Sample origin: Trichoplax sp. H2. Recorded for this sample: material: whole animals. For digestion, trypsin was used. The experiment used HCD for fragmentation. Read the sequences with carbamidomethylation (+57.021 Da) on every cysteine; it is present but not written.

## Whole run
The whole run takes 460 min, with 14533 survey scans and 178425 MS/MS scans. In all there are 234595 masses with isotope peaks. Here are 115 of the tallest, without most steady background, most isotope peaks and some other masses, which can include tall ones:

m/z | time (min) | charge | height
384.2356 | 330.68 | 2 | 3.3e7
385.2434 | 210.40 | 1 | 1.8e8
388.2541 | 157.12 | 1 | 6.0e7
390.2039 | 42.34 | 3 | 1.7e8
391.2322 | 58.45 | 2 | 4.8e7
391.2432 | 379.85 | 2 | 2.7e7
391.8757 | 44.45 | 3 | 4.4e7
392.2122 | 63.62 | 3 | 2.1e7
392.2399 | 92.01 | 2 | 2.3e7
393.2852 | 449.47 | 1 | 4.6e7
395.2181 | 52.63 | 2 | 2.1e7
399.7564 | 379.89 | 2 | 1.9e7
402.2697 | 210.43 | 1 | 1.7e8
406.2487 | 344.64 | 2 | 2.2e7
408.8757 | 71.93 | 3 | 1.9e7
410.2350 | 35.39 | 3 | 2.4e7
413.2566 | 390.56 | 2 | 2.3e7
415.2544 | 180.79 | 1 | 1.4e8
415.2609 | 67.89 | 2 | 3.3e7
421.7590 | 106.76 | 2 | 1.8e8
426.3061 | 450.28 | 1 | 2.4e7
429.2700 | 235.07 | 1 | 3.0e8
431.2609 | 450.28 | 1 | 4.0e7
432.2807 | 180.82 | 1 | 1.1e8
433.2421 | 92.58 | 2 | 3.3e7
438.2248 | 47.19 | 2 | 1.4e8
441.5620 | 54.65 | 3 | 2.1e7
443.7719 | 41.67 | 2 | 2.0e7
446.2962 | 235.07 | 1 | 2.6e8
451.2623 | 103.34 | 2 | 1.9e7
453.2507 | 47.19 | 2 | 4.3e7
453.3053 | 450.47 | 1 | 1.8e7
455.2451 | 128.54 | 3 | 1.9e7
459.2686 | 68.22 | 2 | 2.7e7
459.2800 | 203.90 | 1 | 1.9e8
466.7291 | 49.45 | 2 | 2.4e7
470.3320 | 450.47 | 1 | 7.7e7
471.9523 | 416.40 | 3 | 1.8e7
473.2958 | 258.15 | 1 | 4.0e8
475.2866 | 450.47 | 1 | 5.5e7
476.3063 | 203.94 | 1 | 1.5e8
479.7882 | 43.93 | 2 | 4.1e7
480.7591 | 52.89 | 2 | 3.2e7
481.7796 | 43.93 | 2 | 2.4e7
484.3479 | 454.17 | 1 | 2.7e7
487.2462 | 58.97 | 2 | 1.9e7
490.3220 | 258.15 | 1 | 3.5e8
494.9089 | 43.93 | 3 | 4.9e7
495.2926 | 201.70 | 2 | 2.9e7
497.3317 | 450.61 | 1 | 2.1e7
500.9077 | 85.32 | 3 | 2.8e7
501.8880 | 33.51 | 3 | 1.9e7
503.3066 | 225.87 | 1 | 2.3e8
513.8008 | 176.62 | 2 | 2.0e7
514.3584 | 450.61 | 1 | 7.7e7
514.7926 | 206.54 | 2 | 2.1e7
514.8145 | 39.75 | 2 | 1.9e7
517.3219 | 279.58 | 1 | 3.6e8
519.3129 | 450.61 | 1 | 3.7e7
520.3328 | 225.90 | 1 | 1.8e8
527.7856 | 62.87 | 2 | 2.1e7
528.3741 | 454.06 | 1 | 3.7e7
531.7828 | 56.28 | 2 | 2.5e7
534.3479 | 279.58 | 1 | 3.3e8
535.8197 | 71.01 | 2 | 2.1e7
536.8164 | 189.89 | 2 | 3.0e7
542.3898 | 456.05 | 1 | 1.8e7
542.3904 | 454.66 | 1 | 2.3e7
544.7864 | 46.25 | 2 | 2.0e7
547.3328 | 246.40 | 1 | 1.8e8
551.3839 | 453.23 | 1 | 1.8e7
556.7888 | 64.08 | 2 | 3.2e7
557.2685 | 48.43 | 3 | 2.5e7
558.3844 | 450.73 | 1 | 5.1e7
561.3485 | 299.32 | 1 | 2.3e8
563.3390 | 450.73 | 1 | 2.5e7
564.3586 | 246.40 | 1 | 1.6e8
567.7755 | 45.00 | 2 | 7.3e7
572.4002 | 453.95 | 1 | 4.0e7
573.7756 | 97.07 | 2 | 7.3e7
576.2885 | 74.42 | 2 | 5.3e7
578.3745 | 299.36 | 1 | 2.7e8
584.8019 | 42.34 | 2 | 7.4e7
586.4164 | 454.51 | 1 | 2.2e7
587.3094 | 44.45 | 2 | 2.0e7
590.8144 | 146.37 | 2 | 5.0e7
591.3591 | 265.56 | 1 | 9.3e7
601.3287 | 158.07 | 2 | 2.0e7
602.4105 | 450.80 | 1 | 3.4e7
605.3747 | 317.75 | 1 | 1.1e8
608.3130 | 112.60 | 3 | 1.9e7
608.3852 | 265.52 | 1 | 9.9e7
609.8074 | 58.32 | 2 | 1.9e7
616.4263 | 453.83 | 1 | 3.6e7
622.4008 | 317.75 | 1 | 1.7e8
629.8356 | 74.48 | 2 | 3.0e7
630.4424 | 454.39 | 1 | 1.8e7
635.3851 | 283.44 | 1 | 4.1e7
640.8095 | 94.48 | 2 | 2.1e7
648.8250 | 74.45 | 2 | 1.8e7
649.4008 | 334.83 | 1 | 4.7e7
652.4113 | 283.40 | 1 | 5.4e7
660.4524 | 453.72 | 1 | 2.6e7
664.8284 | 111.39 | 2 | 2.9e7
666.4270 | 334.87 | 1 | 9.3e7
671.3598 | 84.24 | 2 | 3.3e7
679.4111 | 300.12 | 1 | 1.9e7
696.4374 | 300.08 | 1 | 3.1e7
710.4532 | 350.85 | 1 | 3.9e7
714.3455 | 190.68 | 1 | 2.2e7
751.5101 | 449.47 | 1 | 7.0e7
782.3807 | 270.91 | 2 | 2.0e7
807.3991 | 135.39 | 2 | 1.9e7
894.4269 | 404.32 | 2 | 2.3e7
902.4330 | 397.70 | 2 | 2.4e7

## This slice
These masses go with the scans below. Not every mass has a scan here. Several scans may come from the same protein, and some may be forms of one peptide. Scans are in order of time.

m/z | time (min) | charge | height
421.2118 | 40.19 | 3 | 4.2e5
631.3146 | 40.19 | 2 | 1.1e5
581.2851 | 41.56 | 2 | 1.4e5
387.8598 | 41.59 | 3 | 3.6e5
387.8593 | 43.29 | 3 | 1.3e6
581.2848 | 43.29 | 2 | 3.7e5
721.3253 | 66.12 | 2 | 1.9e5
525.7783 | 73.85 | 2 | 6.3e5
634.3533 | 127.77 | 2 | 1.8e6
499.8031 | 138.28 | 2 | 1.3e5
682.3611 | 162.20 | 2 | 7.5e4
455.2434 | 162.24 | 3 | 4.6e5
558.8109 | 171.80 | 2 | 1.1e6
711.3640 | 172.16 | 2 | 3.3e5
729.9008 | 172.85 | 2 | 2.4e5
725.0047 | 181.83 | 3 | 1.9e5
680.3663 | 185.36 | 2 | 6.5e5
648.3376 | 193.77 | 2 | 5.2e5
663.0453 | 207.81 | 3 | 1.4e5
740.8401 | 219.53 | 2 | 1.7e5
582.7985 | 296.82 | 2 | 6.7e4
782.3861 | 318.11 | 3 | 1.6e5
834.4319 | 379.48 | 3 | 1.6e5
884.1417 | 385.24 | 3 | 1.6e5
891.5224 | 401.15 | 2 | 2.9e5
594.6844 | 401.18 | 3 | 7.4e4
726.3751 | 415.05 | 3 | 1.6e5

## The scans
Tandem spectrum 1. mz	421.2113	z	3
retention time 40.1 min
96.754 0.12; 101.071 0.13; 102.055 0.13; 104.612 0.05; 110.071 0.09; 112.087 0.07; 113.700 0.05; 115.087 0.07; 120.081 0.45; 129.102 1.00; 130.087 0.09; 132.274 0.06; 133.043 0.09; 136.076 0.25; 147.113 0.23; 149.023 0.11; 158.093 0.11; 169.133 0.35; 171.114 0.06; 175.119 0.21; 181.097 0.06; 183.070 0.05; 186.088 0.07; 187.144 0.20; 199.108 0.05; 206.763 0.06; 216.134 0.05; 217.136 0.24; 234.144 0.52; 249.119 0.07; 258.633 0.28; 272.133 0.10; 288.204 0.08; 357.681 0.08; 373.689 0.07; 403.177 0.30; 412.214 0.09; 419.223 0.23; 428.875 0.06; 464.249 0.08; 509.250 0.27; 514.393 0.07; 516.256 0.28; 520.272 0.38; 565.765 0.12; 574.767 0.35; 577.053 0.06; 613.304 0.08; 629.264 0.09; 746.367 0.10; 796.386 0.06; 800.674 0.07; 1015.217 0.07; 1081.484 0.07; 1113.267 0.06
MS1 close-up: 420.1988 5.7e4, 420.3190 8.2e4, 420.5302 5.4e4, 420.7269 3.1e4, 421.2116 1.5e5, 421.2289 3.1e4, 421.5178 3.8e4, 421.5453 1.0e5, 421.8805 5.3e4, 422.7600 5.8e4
Fragment annotation: 147.113 (y1 +K), 234.144 (y2 +S), 419.223 (y4 +GQ), 520.272 (y5 +T), 746.367 (y7 +PE), 373.689 (y7++), 509.250 (y9++ +RD), 574.767 (y10++ +M), 516.256 (b4), 258.633 (b4++), 613.304 (b5 +P), 129.102 (y1-H2O), 130.087 (y1-NH3), 216.134 (y2-H2O), 565.765 (y10-H2O++), 217.136 (a2), 403.177 (int(MRD)), 101.071 (immonium Q), 102.055 (immonium E), 112.087 (immonium R-NH3)
Best hit: IMRDPETGQSK
How sure: very high
Source protein: Splicing factor 3B subunit 4 (TRIADDRAFT_26280, B3RZX2, Trichoplax adhaerens)

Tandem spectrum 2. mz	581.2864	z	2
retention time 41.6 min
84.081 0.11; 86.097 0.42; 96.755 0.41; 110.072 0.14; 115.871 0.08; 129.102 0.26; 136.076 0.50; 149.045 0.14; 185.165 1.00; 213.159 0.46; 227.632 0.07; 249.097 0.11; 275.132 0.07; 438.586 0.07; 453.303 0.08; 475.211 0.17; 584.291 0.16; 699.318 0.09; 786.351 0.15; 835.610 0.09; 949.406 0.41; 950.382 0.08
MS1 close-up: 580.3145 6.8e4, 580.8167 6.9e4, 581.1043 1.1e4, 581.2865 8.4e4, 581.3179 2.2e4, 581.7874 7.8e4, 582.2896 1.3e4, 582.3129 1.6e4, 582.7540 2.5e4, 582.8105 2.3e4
Fragment annotation: 584.291 (y5), 699.318 (y6 +N[Deamidated]), 786.351 (y7 +S), 949.406 (y8 +Y), 475.211 (y8++), 213.159 (b2 +LV), 185.165 (a2), 86.097 (immonium L/I), 110.072 (immonium H), 136.076 (immonium Y)
Best hit: LVYSN[Deamidated]GQHSR
How sure: high
Source protein: Cytosol aminopeptidase domain-containing protein (TRIADDRAFT_37059, B3RJ17, Trichoplax adhaerens)

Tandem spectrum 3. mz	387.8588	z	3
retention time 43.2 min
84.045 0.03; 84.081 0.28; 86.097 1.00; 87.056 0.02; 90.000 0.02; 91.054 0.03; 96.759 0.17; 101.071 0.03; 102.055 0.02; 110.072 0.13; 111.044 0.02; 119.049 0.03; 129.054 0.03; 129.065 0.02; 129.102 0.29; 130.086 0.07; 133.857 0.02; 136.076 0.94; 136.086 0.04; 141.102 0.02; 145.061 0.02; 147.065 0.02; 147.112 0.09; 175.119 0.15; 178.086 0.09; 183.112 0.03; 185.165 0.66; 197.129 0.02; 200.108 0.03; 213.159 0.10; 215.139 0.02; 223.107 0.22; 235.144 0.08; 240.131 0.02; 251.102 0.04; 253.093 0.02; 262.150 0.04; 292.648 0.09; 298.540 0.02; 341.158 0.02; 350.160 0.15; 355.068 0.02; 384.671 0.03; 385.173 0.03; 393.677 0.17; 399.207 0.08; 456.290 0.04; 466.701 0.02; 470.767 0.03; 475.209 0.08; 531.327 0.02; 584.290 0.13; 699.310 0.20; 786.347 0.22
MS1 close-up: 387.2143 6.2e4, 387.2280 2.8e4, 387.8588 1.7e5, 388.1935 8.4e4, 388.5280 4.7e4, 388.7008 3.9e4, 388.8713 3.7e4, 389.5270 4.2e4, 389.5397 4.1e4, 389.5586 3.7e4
The same neutral mass as scan 2, at another charge, but 2 min later. Shared peaks include scan 2's b2, y5, y6, y7 and y8++.
Fragment annotation: 175.119 (y1 +R), 262.150 (y2 +S), 399.207 (y3 +H), 200.108 (y3++), 584.290 (y5 +GQ), 292.648 (y5++), 699.310 (y6 +N[Deamidated]), 350.160 (y6++), 786.347 (y7 +S), 393.677 (y7++), 475.209 (y8++ +Y), 213.159 (b2 +LV), 341.158 (y6-H2O++), 384.671 (y7-H2O++), 185.165 (a2), 223.107 (int(YS-CO)), 251.102 (int(YS)), 84.045 (immonium Q-NH3), 86.097 (immonium L/I), 101.071 (immonium Q), 110.072 (immonium H), 136.076 (immonium Y)
Best hit: LVYSN[Deamidated]GQHSR
How sure: very high
Source protein: Cytosol aminopeptidase domain-containing protein (TRIADDRAFT_37059, B3RJ17, Trichoplax adhaerens)

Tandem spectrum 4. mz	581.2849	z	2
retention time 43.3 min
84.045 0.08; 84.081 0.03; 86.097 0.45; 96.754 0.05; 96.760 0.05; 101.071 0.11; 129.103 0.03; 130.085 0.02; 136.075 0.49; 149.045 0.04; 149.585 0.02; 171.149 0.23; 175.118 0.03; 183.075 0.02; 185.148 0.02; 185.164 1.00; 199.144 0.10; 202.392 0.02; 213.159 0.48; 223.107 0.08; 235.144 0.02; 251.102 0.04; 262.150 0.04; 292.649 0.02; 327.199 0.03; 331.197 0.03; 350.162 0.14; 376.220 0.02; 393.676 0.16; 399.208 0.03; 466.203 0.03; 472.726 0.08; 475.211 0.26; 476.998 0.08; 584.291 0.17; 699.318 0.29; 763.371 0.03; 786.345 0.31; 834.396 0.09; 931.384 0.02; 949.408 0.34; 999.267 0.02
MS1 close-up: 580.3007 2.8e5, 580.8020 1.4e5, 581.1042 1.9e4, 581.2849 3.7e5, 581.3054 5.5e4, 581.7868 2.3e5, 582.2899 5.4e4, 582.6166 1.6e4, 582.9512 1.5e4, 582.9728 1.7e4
Same neutral mass as scan 3, in a different charge state and at about the same time. The peaks in common include scan 3's y3, y5, y5++, y6, y6++, y7, y7++ and y8++.
Fragment annotation: 175.118 (y1 +R), 262.150 (y2 +S), 399.208 (y3 +H), 584.291 (y5 +GQ), 292.649 (y5++), 699.318 (y6 +N[Deamidated]), 350.162 (y6++), 786.345 (y7 +S), 393.676 (y7++), 949.408 (y8 +Y), 475.211 (y8++), 213.159 (b2 +LV), 376.220 (b3 +Y), 763.371 (b7), 931.384 (y8-H2O), 466.203 (y8-H2O++), 185.164 (a2), 223.107 (int(YS-CO)), 251.102 (int(YS)), 84.045 (immonium Q-NH3), 86.097 (immonium L/I), 101.071 (immonium Q), 136.075 (immonium Y)
Best hit: LVYSN[Deamidated]GQHSR
How sure: very high
Source protein: Cytosol aminopeptidase domain-containing protein (TRIADDRAFT_37059, B3RJ17, Trichoplax adhaerens)

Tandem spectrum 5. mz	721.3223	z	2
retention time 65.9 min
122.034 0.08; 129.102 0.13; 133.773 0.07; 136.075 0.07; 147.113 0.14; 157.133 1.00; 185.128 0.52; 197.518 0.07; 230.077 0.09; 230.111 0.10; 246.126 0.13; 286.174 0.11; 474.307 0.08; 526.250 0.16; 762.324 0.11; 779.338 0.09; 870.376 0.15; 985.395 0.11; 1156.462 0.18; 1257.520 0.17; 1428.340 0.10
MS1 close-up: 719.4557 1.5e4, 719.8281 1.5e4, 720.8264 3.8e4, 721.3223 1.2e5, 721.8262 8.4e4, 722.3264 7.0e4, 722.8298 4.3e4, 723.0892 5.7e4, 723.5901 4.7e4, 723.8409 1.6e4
Fragment annotation: 147.113 (y1 +K), 526.250 (y4 +YTD), 870.376 (y7 +TQD), 985.395 (y8 +D), 1156.462 (y10 +GN), 1257.520 (y11 +T), 185.128 (b2 +AI), 286.174 (b3 +T), 129.102 (y1-H2O), 157.133 (a2), 230.077 (int(ND)), 230.111 (int(TQ)), 136.075 (immonium Y)
Best hit: AITGNDTQDYTDK
How sure: very high
Source protein: PABS domain-containing protein (TRIADDRAFT_31833, B3S9Q3, Trichoplax adhaerens)

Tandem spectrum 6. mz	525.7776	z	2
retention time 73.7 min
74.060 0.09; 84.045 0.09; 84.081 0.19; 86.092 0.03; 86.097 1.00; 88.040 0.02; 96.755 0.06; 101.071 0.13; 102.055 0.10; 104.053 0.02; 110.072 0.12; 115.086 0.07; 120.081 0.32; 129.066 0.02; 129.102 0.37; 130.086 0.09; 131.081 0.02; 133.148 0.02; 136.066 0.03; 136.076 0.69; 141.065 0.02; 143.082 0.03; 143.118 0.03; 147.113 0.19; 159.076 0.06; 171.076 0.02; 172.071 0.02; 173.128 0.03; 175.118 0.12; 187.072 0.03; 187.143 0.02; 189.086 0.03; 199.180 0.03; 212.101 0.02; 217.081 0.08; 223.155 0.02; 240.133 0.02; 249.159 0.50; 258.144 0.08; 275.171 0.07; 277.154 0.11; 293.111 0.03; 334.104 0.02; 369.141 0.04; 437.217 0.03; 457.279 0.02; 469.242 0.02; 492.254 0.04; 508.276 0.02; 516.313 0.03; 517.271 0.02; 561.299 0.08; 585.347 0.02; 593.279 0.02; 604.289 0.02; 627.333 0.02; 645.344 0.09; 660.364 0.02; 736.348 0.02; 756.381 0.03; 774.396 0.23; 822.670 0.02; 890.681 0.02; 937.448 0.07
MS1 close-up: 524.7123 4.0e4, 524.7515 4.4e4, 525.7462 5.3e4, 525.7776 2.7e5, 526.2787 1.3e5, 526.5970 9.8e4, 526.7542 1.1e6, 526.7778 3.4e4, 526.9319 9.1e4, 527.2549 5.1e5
Fragment annotation: 147.113 (y1 +K), 275.171 (y2 +Q), 516.313 (y4 +QL), 774.396 (y6 +EE), 277.154 (b2 +LY), 129.102 (y1-H2O), 130.086 (y1-NH3), 258.144 (y2-NH3), 756.381 (y6-H2O), 249.159 (a2), 293.111 (int(YE)), 84.045 (immonium E-H2O), 84.081 (immonium K-NH3), 86.097 (immonium L/I), 101.071 (immonium Q), 102.055 (immonium E), 136.076 (immonium Y)
Best hit: LYEEQLQK
How sure: very high
Source protein: PABS domain-containing protein (TRIADDRAFT_31833, B3S9Q3, Trichoplax adhaerens)

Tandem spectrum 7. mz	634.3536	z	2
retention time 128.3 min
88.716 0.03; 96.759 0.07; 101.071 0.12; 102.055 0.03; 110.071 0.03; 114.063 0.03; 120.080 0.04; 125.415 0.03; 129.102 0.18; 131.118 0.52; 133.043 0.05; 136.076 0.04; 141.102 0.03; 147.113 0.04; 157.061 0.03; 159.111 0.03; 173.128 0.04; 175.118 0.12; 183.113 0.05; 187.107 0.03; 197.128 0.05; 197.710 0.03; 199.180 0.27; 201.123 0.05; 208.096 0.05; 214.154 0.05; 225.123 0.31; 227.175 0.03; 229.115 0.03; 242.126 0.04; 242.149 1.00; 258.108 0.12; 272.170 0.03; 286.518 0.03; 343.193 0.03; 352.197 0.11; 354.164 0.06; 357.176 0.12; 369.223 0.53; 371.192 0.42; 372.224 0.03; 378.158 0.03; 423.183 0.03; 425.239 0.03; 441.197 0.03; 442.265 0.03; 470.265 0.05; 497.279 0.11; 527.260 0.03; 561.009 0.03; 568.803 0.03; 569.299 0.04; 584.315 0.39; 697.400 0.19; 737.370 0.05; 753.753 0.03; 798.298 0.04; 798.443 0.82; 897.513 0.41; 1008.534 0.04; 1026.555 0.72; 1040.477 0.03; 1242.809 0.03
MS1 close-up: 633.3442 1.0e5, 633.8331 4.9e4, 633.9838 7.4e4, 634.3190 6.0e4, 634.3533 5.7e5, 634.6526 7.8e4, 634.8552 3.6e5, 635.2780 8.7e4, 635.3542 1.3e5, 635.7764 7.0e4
Fragment annotation: 175.118 (y1 +R), 272.170 (y2 +P), 369.223 (y3 +P), 497.279 (y4 +Q), 584.315 (y5 +S), 697.400 (y6 +L), 798.443 (y7 +T), 897.513 (y8 +V), 1026.555 (y9 +E), 242.149 (b2 +LQ), 371.192 (b3 +E), 352.197 (y3-NH3), 568.803 (y10-H2O++), 569.299 (y10-NH3++), 225.123 (b2-NH3), 354.164 (b3-NH3), 214.154 (a2), 343.193 (a3), 173.128 (int(VT-CO)), 183.113 (int(VT-H2O)), 201.123 (int(VT)), 258.108 (int(QE)), 357.176 (int(QEV)), 101.071 (immonium Q), 102.055 (immonium E)
Best hit: LQEVTLSQPPR
How sure: moderate

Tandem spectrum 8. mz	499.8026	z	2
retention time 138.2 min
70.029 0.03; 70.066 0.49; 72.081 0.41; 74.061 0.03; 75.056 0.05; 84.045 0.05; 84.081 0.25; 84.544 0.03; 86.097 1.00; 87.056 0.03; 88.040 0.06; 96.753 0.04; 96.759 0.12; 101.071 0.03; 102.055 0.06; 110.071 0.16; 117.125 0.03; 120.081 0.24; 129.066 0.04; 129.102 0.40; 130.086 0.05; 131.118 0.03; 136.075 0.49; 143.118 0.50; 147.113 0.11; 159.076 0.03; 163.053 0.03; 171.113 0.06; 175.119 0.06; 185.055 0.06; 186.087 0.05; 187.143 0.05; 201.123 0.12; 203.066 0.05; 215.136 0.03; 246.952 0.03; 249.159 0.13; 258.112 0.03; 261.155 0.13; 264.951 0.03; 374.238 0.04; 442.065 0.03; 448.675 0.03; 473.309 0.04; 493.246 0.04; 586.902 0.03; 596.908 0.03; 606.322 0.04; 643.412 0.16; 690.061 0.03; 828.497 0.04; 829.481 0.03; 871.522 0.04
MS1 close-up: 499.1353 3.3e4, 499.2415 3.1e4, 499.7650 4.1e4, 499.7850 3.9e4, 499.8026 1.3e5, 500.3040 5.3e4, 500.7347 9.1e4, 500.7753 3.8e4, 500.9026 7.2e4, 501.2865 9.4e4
Fragment annotation: 147.113 (y1 +K), 261.155 (y3 +GG), 374.238 (y4 +I), 473.309 (y5 +V), 643.412 (y7 +GI), 828.497 (y9 +GQ), 171.113 (b2 +GI), 129.102 (y1-H2O), 130.086 (y1-NH3), 143.118 (a2), 186.087 (int(GQ)), 72.081 (immonium V), 84.045 (immonium Q-NH3), 84.081 (immonium K-NH3), 86.097 (immonium L/I), 101.071 (immonium Q)
Best hit: GIGQGIVIGGK
How sure: very high
Source protein: Tr-type G domain-containing protein (TRIADDRAFT_64067, B3S260, Trichoplax adhaerens)

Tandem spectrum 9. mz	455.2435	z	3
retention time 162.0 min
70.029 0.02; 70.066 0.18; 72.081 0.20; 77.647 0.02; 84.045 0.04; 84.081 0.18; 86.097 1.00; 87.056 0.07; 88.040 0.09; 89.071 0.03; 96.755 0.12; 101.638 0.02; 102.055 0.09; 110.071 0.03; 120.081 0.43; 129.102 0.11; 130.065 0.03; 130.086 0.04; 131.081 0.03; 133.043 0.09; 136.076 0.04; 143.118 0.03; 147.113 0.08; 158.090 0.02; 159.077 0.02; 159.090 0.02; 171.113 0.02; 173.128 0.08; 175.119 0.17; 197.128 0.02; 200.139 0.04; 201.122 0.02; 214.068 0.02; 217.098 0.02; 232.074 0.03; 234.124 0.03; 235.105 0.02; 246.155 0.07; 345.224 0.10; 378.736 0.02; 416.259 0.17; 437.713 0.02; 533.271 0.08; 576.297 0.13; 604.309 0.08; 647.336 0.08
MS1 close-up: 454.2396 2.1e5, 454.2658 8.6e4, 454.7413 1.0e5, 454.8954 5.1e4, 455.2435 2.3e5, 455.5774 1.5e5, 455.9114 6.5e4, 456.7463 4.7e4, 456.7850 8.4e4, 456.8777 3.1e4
Fragment annotation: 175.119 (y1 +R), 246.155 (y2 +A), 345.224 (y3 +V), 416.259 (y4 +A), 576.297 (y5 +C), 647.336 (y6 +A), 200.139 (b2 +KA), 533.271 (b5 +DAF), 604.309 (b6 +A), 158.090 (y1-NH3), 143.118 (int(AV-CO)), 171.113 (int(AV)), 232.074 (int(AC)), 72.081 (immonium V), 84.081 (immonium K-NH3), 86.097 (immonium L/I), 88.040 (immonium D), 120.081 (immonium F), 133.043 (immonium C(cam))
Best hit: KADAFALACAVAR
How sure: very high
Source protein: Cytosol aminopeptidase domain-containing protein (TRIADDRAFT_37059, B3RJ17, Trichoplax adhaerens)

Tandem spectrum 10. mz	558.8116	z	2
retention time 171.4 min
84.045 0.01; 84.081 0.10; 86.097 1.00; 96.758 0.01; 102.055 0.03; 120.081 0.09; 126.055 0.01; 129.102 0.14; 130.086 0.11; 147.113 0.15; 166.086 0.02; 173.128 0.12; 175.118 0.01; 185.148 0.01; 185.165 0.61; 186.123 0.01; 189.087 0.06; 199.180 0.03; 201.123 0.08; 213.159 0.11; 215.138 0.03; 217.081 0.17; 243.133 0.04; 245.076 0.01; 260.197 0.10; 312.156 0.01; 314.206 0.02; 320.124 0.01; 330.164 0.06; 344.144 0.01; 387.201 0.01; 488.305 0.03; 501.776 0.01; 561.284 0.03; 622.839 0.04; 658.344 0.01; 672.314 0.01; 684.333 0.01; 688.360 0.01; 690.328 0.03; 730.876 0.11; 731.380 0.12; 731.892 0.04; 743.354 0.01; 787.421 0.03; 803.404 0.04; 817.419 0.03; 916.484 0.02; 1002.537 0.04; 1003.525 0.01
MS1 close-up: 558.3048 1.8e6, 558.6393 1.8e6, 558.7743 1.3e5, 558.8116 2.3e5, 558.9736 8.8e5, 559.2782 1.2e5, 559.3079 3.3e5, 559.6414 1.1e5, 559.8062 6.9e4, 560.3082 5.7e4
Fragment annotation: 147.113 (y1 +K), 260.197 (y2 +L), 561.284 (y5 +GED), 690.328 (y6 +E), 803.404 (y7 +I), 916.484 (y8 +I), 201.123 (b2 +SL), 314.206 (b3 +I), 129.102 (y1-H2O), 130.086 (y1-NH3), 672.314 (y6-H2O), 173.128 (a2), 215.138 (int(IE-CO)), 217.081 (int(ED-CO)), 243.133 (int(IE)), 245.076 (int(ED)), 84.045 (immonium E-H2O), 84.081 (immonium K-NH3), 86.097 (immonium L/I), 102.055 (immonium E)
Best hit: SLIIEGEDLK
How sure: very high
Source protein: Cytosol aminopeptidase domain-containing protein (TRIADDRAFT_37059, B3RJ17, Trichoplax adhaerens)

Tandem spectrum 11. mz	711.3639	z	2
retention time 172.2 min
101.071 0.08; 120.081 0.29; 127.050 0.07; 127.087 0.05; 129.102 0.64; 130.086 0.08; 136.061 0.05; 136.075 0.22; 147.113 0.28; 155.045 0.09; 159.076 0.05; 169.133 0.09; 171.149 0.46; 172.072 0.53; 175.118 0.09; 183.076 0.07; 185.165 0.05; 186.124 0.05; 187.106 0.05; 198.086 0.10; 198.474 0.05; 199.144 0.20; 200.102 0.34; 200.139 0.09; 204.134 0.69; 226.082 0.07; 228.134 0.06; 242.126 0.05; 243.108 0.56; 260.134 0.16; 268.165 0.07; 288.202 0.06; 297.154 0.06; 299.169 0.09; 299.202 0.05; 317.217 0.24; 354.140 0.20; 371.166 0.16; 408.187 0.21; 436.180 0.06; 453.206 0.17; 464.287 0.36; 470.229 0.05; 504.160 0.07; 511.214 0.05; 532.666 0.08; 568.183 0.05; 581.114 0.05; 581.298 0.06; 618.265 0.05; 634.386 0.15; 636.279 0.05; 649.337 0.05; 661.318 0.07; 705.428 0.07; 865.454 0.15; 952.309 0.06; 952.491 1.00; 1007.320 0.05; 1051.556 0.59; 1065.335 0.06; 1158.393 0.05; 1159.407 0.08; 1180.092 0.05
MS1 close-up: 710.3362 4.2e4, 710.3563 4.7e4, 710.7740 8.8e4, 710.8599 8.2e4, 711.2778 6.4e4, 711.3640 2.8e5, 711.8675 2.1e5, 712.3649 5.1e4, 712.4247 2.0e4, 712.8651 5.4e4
Fragment annotation: 147.113 (y1 +K), 204.134 (y2 +G), 317.217 (y3 +I), 464.287 (y4 +F), 634.386 (y6 +GL), 705.428 (y7 +A), 865.454 (y8 +C), 952.491 (y9 +S), 1051.556 (y10 +V), 172.072 (b2 +GN), 243.108 (b3 +A), 371.166 (b4 +Q), 470.229 (b5 +V), 129.102 (y1-H2O), 130.086 (y1-NH3), 186.124 (y2-H2O), 187.106 (y2-NH3), 155.045 (b2-NH3), 226.082 (b3-NH3), 354.140 (b4-NH3), 453.206 (b5-NH3), 200.102 (int(AQ)), 200.139 (int(QV-CO)), 228.134 (int(QV)), 299.169 (int(AQV)), 101.071 (immonium Q), 120.081 (immonium F)
Best hit: GNAQVSCAGLFIGK
How sure: very high
Source protein: Cytosol aminopeptidase domain-containing protein (TRIADDRAFT_37059, B3RJ17, Trichoplax adhaerens)

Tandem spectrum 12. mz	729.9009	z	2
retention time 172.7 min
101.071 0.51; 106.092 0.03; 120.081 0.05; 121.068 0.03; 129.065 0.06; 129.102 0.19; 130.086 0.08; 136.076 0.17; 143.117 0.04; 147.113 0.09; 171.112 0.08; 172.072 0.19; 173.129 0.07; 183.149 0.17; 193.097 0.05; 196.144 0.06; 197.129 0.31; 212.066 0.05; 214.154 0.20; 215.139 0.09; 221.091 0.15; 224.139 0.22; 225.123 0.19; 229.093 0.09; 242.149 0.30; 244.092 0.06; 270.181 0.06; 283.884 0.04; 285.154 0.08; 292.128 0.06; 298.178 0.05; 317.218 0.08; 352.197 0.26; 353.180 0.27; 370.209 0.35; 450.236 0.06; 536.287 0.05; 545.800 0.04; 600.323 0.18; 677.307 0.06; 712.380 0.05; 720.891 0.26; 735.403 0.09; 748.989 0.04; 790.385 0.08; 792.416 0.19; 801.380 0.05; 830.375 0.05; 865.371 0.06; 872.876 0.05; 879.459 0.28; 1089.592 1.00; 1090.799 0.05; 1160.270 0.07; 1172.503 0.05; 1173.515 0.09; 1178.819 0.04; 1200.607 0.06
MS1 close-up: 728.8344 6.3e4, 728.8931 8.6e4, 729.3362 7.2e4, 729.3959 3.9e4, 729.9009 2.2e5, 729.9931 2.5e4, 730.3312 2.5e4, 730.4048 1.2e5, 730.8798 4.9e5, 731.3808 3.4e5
Fragment annotation: 147.113 (y1 +K), 317.218 (y3 +GI), 735.403 (y7), 792.416 (y8 +G), 879.459 (y9 +S), 1089.592 (y11 +PL), 242.149 (b2 +QL), 370.209 (b3 +Q), 129.102 (y1-H2O), 130.086 (y1-NH3), 600.323 (y12-H2O++), 224.139 (b2-H2O), 225.123 (b2-NH3), 352.197 (b3-H2O), 353.180 (b3-NH3), 450.236 (b4-NH3), 101.071 (a1), 214.154 (a2), 720.891 (precursor-H2O++), 143.117 (int(GI-CO)), 171.112 (int(GI)), 193.097 (int(GY-CO)), 221.091 (int(GY)), 298.178 (int(PLS)), 136.076 (immonium Y)
Best hit: QLQPLSGPGYTGIK
How sure: very high
Source protein: Ubiquitin carboxyl-terminal hydrolase (TRIADDRAFT_50430, B3S034, Trichoplax adhaerens)

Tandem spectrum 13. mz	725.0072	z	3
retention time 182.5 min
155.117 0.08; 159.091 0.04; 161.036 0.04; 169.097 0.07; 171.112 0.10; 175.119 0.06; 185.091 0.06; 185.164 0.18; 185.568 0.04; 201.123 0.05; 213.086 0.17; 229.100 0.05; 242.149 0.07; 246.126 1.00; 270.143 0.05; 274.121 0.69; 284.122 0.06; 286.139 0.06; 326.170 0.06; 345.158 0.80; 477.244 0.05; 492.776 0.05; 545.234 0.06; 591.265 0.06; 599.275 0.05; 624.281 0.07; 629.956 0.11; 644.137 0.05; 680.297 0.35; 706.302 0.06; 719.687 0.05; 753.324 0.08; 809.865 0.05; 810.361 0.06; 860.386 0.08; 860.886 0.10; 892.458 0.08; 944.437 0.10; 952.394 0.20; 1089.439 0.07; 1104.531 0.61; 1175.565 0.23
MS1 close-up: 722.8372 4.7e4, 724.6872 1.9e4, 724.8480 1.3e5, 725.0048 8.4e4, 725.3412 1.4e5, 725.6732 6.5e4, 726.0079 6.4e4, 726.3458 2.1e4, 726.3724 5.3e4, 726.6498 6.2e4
Fragment annotation: 175.119 (y1 +R), 477.244 (y5), 952.394 (y10), 1089.439 (y11 +H), 545.234 (y11++), 753.324 (y15++), 809.865 (y16++ +L), 860.386 (y17++ +T), 944.437 (y19++ +PA), 629.956 (y19+++), 171.112 (b2 +GI), 286.139 (b3 +D), 810.361 (y16++ M+1), 860.886 (y17++ M+1)
Best hit: GIDPATLSSELHGTSDDASGSR
How sure: high
Source protein: Protein phosphatase inhibitor 2 (TRIADDRAFT_63479, B3RKH7, Trichoplax adhaerens)
Probably mixed in: CLAPDLVGMGNSSK, charge 2, m/z 724.85; its peaks: 274.121 (b2), 345.158 (b3), 680.297 (y7), 892.458 (y9), 1104.531 (y11), 1175.565 (y12)

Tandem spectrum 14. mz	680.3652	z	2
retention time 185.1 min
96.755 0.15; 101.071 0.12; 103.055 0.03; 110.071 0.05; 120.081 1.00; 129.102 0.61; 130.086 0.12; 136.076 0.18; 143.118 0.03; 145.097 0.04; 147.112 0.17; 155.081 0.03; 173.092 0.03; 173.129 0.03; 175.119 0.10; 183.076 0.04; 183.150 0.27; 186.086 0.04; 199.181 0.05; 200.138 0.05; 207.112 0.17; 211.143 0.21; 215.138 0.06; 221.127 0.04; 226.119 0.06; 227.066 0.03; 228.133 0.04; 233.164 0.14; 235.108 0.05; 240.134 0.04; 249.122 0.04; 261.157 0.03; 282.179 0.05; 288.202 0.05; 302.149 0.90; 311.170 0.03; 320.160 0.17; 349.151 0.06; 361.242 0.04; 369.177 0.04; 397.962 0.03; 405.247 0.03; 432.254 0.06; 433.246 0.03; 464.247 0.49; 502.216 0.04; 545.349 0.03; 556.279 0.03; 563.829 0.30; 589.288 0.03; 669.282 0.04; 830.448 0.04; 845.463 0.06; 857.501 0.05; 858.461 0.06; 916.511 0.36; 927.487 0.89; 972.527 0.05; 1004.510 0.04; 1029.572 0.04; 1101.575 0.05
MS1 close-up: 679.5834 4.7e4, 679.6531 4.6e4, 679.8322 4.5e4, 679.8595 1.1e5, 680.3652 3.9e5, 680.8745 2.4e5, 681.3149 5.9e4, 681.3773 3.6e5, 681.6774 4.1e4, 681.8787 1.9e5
Fragment annotation: 147.112 (y1 +K), 589.288 (y5), 830.448 (y7 +QL), 927.487 (y8 +P), 464.247 (y8++), 173.092 (b2 +AT), 320.160 (b3 +F), 433.246 (b4 +L), 129.102 (y1-H2O), 130.086 (y1-NH3), 155.081 (b2-H2O), 302.149 (b3-H2O), 145.097 (a2), 405.247 (a4), 183.150 (int(LP-CO)), 200.138 (int(LN-CO)), 211.143 (int(LP)), 221.127 (int(TF-CO)), 226.119 (int(PQ)), 228.133 (int(LN)), 233.164 (int(FL-CO)), 249.122 (int(TF)), 261.157 (int(FL)), 101.071 (immonium Q), 120.081 (immonium F)
Best hit: ATFLPQLNQAEK
How sure: high
Source protein: MICOS complex subunit MIC13 (TRIADDRAFT_55163, B3RU56, Trichoplax adhaerens)

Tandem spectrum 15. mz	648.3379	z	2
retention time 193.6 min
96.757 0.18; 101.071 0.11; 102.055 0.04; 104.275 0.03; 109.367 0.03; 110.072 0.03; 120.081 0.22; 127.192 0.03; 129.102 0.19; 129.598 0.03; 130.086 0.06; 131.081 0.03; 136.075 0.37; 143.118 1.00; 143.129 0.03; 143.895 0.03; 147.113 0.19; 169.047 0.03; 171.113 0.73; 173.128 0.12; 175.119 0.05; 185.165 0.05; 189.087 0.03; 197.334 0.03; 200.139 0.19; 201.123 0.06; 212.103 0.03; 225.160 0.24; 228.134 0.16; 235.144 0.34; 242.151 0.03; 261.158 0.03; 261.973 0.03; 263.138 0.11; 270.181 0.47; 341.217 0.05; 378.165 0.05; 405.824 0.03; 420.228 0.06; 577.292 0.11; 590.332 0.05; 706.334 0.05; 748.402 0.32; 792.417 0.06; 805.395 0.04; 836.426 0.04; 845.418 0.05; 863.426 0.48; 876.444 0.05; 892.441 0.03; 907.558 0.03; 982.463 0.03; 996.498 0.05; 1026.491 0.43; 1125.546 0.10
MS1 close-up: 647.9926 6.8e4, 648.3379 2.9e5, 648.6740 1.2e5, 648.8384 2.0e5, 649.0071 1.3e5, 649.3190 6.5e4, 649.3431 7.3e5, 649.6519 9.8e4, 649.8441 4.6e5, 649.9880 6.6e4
Fragment annotation: 147.113 (y1 +K), 420.228 (y3 +CI), 590.332 (y5 +GL), 748.402 (y7 +TG), 863.426 (y8 +D), 1026.491 (y9 +Y), 171.113 (b2 +GI), 270.181 (b3 +V), 706.334 (b7), 876.444 (b9 +GL), 129.102 (y1-H2O), 130.086 (y1-NH3), 845.418 (y8-H2O), 143.118 (a2), 228.134 (int(GGL)), 235.144 (int(VY-CO)), 263.138 (int(VY)), 378.165 (int(VYD)), 136.075 (immonium Y)
Best hit: GIVYDTGGLCIK
How sure: very high
Source protein: Cytosol aminopeptidase domain-containing protein (TRIADDRAFT_37059, B3RJ17, Trichoplax adhaerens)

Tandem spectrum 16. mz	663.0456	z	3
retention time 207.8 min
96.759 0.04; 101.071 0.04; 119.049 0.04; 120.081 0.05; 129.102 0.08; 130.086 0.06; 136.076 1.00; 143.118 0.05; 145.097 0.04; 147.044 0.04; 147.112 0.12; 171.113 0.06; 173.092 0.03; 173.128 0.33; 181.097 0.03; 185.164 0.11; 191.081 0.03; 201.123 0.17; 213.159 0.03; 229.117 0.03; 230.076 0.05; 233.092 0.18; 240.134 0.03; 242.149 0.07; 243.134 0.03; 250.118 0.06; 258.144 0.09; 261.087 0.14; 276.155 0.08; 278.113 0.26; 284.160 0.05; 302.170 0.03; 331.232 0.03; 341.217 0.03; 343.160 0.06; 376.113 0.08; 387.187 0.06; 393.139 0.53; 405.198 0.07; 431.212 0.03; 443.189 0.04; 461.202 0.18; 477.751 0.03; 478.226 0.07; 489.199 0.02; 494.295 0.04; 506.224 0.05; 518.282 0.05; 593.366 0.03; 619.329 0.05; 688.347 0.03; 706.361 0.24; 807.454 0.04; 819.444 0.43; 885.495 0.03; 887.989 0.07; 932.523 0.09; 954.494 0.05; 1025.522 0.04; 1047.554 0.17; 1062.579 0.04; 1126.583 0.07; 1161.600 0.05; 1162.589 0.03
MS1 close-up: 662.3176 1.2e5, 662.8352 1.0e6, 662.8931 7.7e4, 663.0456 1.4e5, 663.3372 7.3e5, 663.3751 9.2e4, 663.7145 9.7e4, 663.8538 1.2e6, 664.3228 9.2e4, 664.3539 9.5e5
Fragment annotation: 147.112 (y1 +K), 276.155 (y2 +E), 688.347 (y6), 887.989 (y17++), 213.159 (b2 +IV), 129.102 (y1-H2O), 130.086 (y1-NH3), 258.144 (y2-H2O), 185.164 (a2)
Best hit: IVGPLTPRPASPLPSDLEK
How sure: low
Source protein: UDP-glucuronosyltransferase (TRIADDRAFT_2420, B3RSD5, Trichoplax adhaerens), if the peptide is right
Probably mixed in: YNDIISTLEEK, charge 2, m/z 662.83; its peaks: 278.113 (b2), 393.139 (b3), 405.198 (y3), 506.224 (b4), 518.282 (y4), 619.329 (y5), 706.361 (y6), 819.444 (y7), 932.523 (y8), 1047.554 (y9), 1161.600 (y10)

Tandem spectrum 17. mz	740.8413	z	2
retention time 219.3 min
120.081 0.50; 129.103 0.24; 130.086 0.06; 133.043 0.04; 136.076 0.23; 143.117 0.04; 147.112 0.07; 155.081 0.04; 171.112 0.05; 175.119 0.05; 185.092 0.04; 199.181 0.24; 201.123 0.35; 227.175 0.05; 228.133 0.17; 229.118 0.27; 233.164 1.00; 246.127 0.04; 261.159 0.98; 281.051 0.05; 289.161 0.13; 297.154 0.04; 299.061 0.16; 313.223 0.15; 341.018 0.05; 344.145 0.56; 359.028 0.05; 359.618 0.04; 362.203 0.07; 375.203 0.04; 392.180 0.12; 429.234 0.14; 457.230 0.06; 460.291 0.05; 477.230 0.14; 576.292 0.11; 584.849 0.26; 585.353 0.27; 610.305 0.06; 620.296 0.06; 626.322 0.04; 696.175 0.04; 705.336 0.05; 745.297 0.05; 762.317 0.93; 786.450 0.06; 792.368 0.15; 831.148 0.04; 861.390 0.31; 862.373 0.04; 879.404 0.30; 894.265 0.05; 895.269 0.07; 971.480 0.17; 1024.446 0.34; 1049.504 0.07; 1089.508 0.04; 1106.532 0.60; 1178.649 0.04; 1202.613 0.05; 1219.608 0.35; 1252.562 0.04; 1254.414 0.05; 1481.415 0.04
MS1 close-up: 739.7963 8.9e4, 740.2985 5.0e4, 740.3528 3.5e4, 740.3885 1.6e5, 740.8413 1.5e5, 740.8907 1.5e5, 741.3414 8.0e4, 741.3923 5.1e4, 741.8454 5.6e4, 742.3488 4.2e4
Fragment annotation: 175.119 (y1 +R), 289.161 (y2 +N), 762.317 (y6), 861.390 (y7 +V), 1024.446 (y8 +Y), 1252.562 (y10 +DI), 229.118 (b2 +DL), 344.145 (b3 +D), 457.230 (b4 +I), 620.296 (b5 +Y), 745.297 (y6-NH3), 201.123 (a2), 429.234 (a4), 392.180 (int(DIY)), 133.043 (immonium C(cam)), 136.076 (immonium Y)
Best hit: DLDIYVPTCDNR
How sure: very high
Source protein: PABS domain-containing protein (TRIADDRAFT_31833, B3S9Q3, Trichoplax adhaerens)
Probably mixed in: LFIGGLSSEVDNTK, charge 2, m/z 740.39; its peaks: 147.112 (y1), 261.159 (b2), 362.203 (y3), 477.230 (y4), 705.336 (y6), 792.368 (y7), 879.404 (y8), 1049.504 (y10), 1106.532 (y11), 1219.608 (y12)

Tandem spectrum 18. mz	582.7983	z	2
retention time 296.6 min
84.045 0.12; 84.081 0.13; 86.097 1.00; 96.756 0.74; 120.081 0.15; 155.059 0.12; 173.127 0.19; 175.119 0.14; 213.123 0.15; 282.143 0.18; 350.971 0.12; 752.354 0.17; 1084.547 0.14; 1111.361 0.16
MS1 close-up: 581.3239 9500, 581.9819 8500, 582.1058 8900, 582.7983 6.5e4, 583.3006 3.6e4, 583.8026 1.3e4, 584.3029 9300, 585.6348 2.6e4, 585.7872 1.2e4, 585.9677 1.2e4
Fragment annotation: 175.119 (y1 +R), 752.354 (y6), 213.123 (b2 +[Acetyl]-AV), 282.143 (b3-H2O), 86.097 (immonium L/I)
Best hit: [Acetyl]-AVSLDAYLDR
How sure: high
Source protein: Ubiquitin carboxyl-terminal hydrolase (TRIADDRAFT_50430, B3S034, Trichoplax adhaerens)

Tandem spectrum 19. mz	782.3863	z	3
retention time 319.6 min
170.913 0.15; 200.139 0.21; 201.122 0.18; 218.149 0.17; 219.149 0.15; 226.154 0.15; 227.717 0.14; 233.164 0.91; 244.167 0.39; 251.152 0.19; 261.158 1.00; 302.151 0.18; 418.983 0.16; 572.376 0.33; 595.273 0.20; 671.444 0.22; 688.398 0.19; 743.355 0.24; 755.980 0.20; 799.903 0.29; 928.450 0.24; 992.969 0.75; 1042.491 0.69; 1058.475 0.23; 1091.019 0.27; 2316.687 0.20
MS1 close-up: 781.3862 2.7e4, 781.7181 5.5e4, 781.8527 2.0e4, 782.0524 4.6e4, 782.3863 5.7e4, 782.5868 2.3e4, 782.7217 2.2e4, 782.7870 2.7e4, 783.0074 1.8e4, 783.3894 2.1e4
Fragment annotation: none
Best hit: unassigned

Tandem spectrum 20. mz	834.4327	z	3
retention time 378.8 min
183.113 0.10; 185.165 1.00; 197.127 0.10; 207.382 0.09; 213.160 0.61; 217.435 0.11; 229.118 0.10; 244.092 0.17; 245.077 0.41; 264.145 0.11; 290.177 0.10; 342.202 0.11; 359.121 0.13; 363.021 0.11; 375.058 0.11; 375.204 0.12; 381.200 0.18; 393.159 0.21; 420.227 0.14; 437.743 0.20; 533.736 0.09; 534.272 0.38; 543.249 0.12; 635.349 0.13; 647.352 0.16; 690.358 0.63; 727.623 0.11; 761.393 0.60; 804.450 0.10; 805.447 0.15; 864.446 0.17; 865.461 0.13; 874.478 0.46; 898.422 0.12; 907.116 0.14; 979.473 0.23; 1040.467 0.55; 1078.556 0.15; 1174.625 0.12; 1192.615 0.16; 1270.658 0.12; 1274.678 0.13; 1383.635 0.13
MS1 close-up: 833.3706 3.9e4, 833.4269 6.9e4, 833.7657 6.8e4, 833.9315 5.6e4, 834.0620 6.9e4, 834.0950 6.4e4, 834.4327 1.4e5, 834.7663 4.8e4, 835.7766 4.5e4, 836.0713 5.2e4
Fragment annotation: 635.349 (y5), 864.446 (y7 +TQ), 979.473 (y8 +D), 1078.556 (y9 +V), 1192.615 (y10 +N), 213.160 (b2 +LV), 342.202 (b3 +E), 185.165 (a2)
Best hit: LVEYDFDKVVVNVDTQFQNVK via the M+2 peak
How sure: high
Source protein: PABS domain-containing protein (TRIADDRAFT_31833, B3S9Q3, Trichoplax adhaerens)

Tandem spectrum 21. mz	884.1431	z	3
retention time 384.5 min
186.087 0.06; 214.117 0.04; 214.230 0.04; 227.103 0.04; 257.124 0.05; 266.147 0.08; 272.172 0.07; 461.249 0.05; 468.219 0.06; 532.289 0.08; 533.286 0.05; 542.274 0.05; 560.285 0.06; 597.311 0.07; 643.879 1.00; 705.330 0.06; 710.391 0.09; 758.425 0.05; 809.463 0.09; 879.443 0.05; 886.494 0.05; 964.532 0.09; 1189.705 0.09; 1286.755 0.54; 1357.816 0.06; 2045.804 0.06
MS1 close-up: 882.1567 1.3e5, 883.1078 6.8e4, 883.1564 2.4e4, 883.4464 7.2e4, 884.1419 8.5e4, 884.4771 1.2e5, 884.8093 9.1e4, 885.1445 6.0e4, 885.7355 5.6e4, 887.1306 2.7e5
Fragment annotation: 272.172 (y2 +PR), 597.311 (y5 +SHT), 710.391 (y6 +L), 809.463 (y7 +V), 1189.705 (y11), 1286.755 (y12 +P), 643.879 (y12++), 1357.816 (y13 +A), 758.425 (y15++ +AS), 886.494 (y18++ +GQA), 964.532 (y20++ +GV), 186.087 (b3 +AGG), 560.285 (b7), 879.443 (b10 +YGV), 542.274 (b7-H2O), 705.330 (b8-H2O), 532.289 (a7), 214.117 (int(GVG)), 257.124 (int(GQA))
Best hit: AGGFGGIYGVGQAASAPPALVVLSHTPR
How sure: high
Source protein: Cytosol aminopeptidase domain-containing protein (TRIADDRAFT_37059, B3RJ17, Trichoplax adhaerens)

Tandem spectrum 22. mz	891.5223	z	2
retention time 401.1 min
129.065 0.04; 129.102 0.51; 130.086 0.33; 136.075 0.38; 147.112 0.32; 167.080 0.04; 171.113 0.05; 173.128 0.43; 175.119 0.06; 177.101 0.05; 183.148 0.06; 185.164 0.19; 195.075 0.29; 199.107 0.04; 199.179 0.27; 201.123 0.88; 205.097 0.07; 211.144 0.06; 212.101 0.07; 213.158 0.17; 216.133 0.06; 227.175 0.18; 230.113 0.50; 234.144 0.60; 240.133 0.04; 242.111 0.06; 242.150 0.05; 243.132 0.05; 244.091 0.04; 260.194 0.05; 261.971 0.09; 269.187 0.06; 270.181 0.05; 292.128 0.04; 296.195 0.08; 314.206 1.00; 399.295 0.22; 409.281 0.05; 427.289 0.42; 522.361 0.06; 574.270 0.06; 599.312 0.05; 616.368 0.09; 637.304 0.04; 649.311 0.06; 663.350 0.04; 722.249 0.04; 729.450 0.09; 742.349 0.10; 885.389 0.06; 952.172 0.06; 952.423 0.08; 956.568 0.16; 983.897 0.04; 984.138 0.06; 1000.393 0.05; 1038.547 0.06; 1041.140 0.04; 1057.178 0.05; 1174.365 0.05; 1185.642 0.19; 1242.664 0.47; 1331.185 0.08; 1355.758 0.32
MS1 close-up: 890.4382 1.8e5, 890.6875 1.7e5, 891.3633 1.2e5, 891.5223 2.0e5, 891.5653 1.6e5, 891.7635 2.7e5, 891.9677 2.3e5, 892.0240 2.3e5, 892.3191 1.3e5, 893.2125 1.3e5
Fragment annotation: 147.112 (y1 +K), 260.194 (y2 +L), 616.368 (y5 +NEL), 729.450 (y6 +L), 956.568 (y9 +GGI), 1185.642 (y12 +GGD), 1242.664 (y13 +G), 1355.758 (y14 +L), 201.123 (b2 +TV), 314.206 (b3 +L), 427.289 (b4 +I), 129.102 (y1-H2O), 130.086 (y1-NH3), 296.195 (b3-H2O), 409.281 (b4-H2O), 522.361 (b5-H2O), 173.128 (a2), 399.295 (a4), 171.113 (int(LG)), 185.164 (int(VL-CO)), 199.179 (int(LI-CO)), 213.158 (int(VL)), 227.175 (int(LI)), 243.132 (int(EL)), 244.091 (int(NE))
Best hit: TVLILGGGDGGILNELLK
How sure: very high
Source protein: PABS domain-containing protein (TRIADDRAFT_31833, B3S9Q3, Trichoplax adhaerens)

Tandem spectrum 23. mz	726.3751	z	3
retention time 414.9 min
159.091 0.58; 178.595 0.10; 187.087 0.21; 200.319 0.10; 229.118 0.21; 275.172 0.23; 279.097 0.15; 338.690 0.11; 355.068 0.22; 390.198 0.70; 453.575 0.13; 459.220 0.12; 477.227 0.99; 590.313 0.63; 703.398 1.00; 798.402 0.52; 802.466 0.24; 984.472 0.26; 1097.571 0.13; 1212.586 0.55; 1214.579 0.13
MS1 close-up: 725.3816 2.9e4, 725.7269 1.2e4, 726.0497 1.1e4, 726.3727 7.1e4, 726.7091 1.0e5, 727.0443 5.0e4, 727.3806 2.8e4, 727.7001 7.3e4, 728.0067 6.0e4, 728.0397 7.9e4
Fragment annotation: 275.172 (y3 +GAK), 390.198 (y4 +N[Deamidated]), 477.227 (y5 +S), 590.313 (y6 +I), 703.398 (y7 +L), 802.466 (y8 +V), 798.402 (b8), 984.472 (b9 +W), 1097.571 (b10 +I), 1212.586 (b11 +D), 187.087 (y4-NH3++), 459.220 (y5-H2O), 229.118 (int(ID)), 279.097 (int(DY)), 159.091 (immonium W)
Best hit: TPLQTAADWIDYVLISN[Deamidated]GAK
How sure: very high
Source protein: UDP-glucuronosyltransferase (TRIADDRAFT_2420, B3RSD5, Trichoplax adhaerens)

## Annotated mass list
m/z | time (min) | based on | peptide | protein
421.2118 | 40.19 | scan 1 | IMRDPETGQSK | Splicing factor 3B subunit 4 (B3RZX2)
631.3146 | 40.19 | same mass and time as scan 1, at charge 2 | IMRDPETGQSK | Splicing factor 3B subunit 4 (B3RZX2)
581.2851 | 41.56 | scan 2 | LVYSN[Deamidated]GQHSR | Cytosol aminopeptidase domain-containing protein (B3RJ17)
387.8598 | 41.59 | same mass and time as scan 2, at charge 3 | LVYSN[Deamidated]GQHSR | Cytosol aminopeptidase domain-containing protein (B3RJ17)
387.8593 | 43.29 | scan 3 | LVYSN[Deamidated]GQHSR | Cytosol aminopeptidase domain-containing protein (B3RJ17)
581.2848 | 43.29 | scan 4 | LVYSN[Deamidated]GQHSR | Cytosol aminopeptidase domain-containing protein (B3RJ17)
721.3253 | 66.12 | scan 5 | AITGNDTQDYTDK | PABS domain-containing protein (B3S9Q3)
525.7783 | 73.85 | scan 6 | LYEEQLQK | PABS domain-containing protein (B3S9Q3)
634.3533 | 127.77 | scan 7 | LQEVTLSQPPR (uncertain) | -
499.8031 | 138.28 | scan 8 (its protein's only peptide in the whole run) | GIGQGIVIGGK | Tr-type G domain-containing protein (B3S260) (rests on one peptide)
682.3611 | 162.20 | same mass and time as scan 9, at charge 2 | KADAFALACAVAR | Cytosol aminopeptidase domain-containing protein (B3RJ17)
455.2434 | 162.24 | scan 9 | KADAFALACAVAR | Cytosol aminopeptidase domain-containing protein (B3RJ17)
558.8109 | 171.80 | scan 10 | SLIIEGEDLK | Cytosol aminopeptidase domain-containing protein (B3RJ17)
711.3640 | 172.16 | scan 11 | GNAQVSCAGLFIGK | Cytosol aminopeptidase domain-containing protein (B3RJ17)
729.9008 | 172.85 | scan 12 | QLQPLSGPGYTGIK | Ubiquitin carboxyl-terminal hydrolase (B3S034)
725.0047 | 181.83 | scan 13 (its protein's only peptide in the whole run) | GIDPATLSSELHGTSDDASGSR | Protein phosphatase inhibitor 2 (B3RKH7) (rests on one peptide)
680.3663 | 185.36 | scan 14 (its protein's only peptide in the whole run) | ATFLPQLNQAEK | MICOS complex subunit MIC13 (B3RU56) (rests on one peptide)
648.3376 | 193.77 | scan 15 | GIVYDTGGLCIK | Cytosol aminopeptidase domain-containing protein (B3RJ17)
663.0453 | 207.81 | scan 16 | IVGPLTPRPASPLPSDLEK (uncertain) | UDP-glucuronosyltransferase (B3RSD5), if the peptide is right
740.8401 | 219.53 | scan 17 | DLDIYVPTCDNR | PABS domain-containing protein (B3S9Q3)
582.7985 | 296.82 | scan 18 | [Acetyl]-AVSLDAYLDR | Ubiquitin carboxyl-terminal hydrolase (B3S034)
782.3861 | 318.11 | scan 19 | unknown | -
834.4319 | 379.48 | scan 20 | LVEYDFDKVVVNVDTQFQNVK via the M+2 peak | PABS domain-containing protein (B3S9Q3)
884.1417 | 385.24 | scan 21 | AGGFGGIYGVGQAASAPPALVVLSHTPR | Cytosol aminopeptidase domain-containing protein (B3RJ17)
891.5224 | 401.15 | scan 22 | TVLILGGGDGGILNELLK | PABS domain-containing protein (B3S9Q3)
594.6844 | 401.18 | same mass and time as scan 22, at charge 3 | TVLILGGGDGGILNELLK | PABS domain-containing protein (B3S9Q3)
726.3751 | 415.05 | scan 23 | TPLQTAADWIDYVLISN[Deamidated]GAK | UDP-glucuronosyltransferase (B3RSD5)

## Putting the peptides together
- Scans 2, 3, 4, 9, 10, 11, 15 and 21: 6 peptides of Cytosol aminopeptidase domain-containing protein (TRIADDRAFT_37059, B3RJ17, Trichoplax adhaerens). These scans cover residues 11-20, 120-132, 213-250, 262-273 and 438-451 of its 505 residues.
- Scans 5, 6, 17, 20 and 22: 5 peptides of PABS domain-containing protein (TRIADDRAFT_31833, B3S9Q3, Trichoplax adhaerens). These scans cover residues 8-40, 69-99 and 210-217 of its 246 residues.
- Scans 12 and 18: 2 peptides of Ubiquitin carboxyl-terminal hydrolase (TRIADDRAFT_50430, B3S034, Trichoplax adhaerens). These scans cover residues 2-11 and 308-321 of its 813 residues.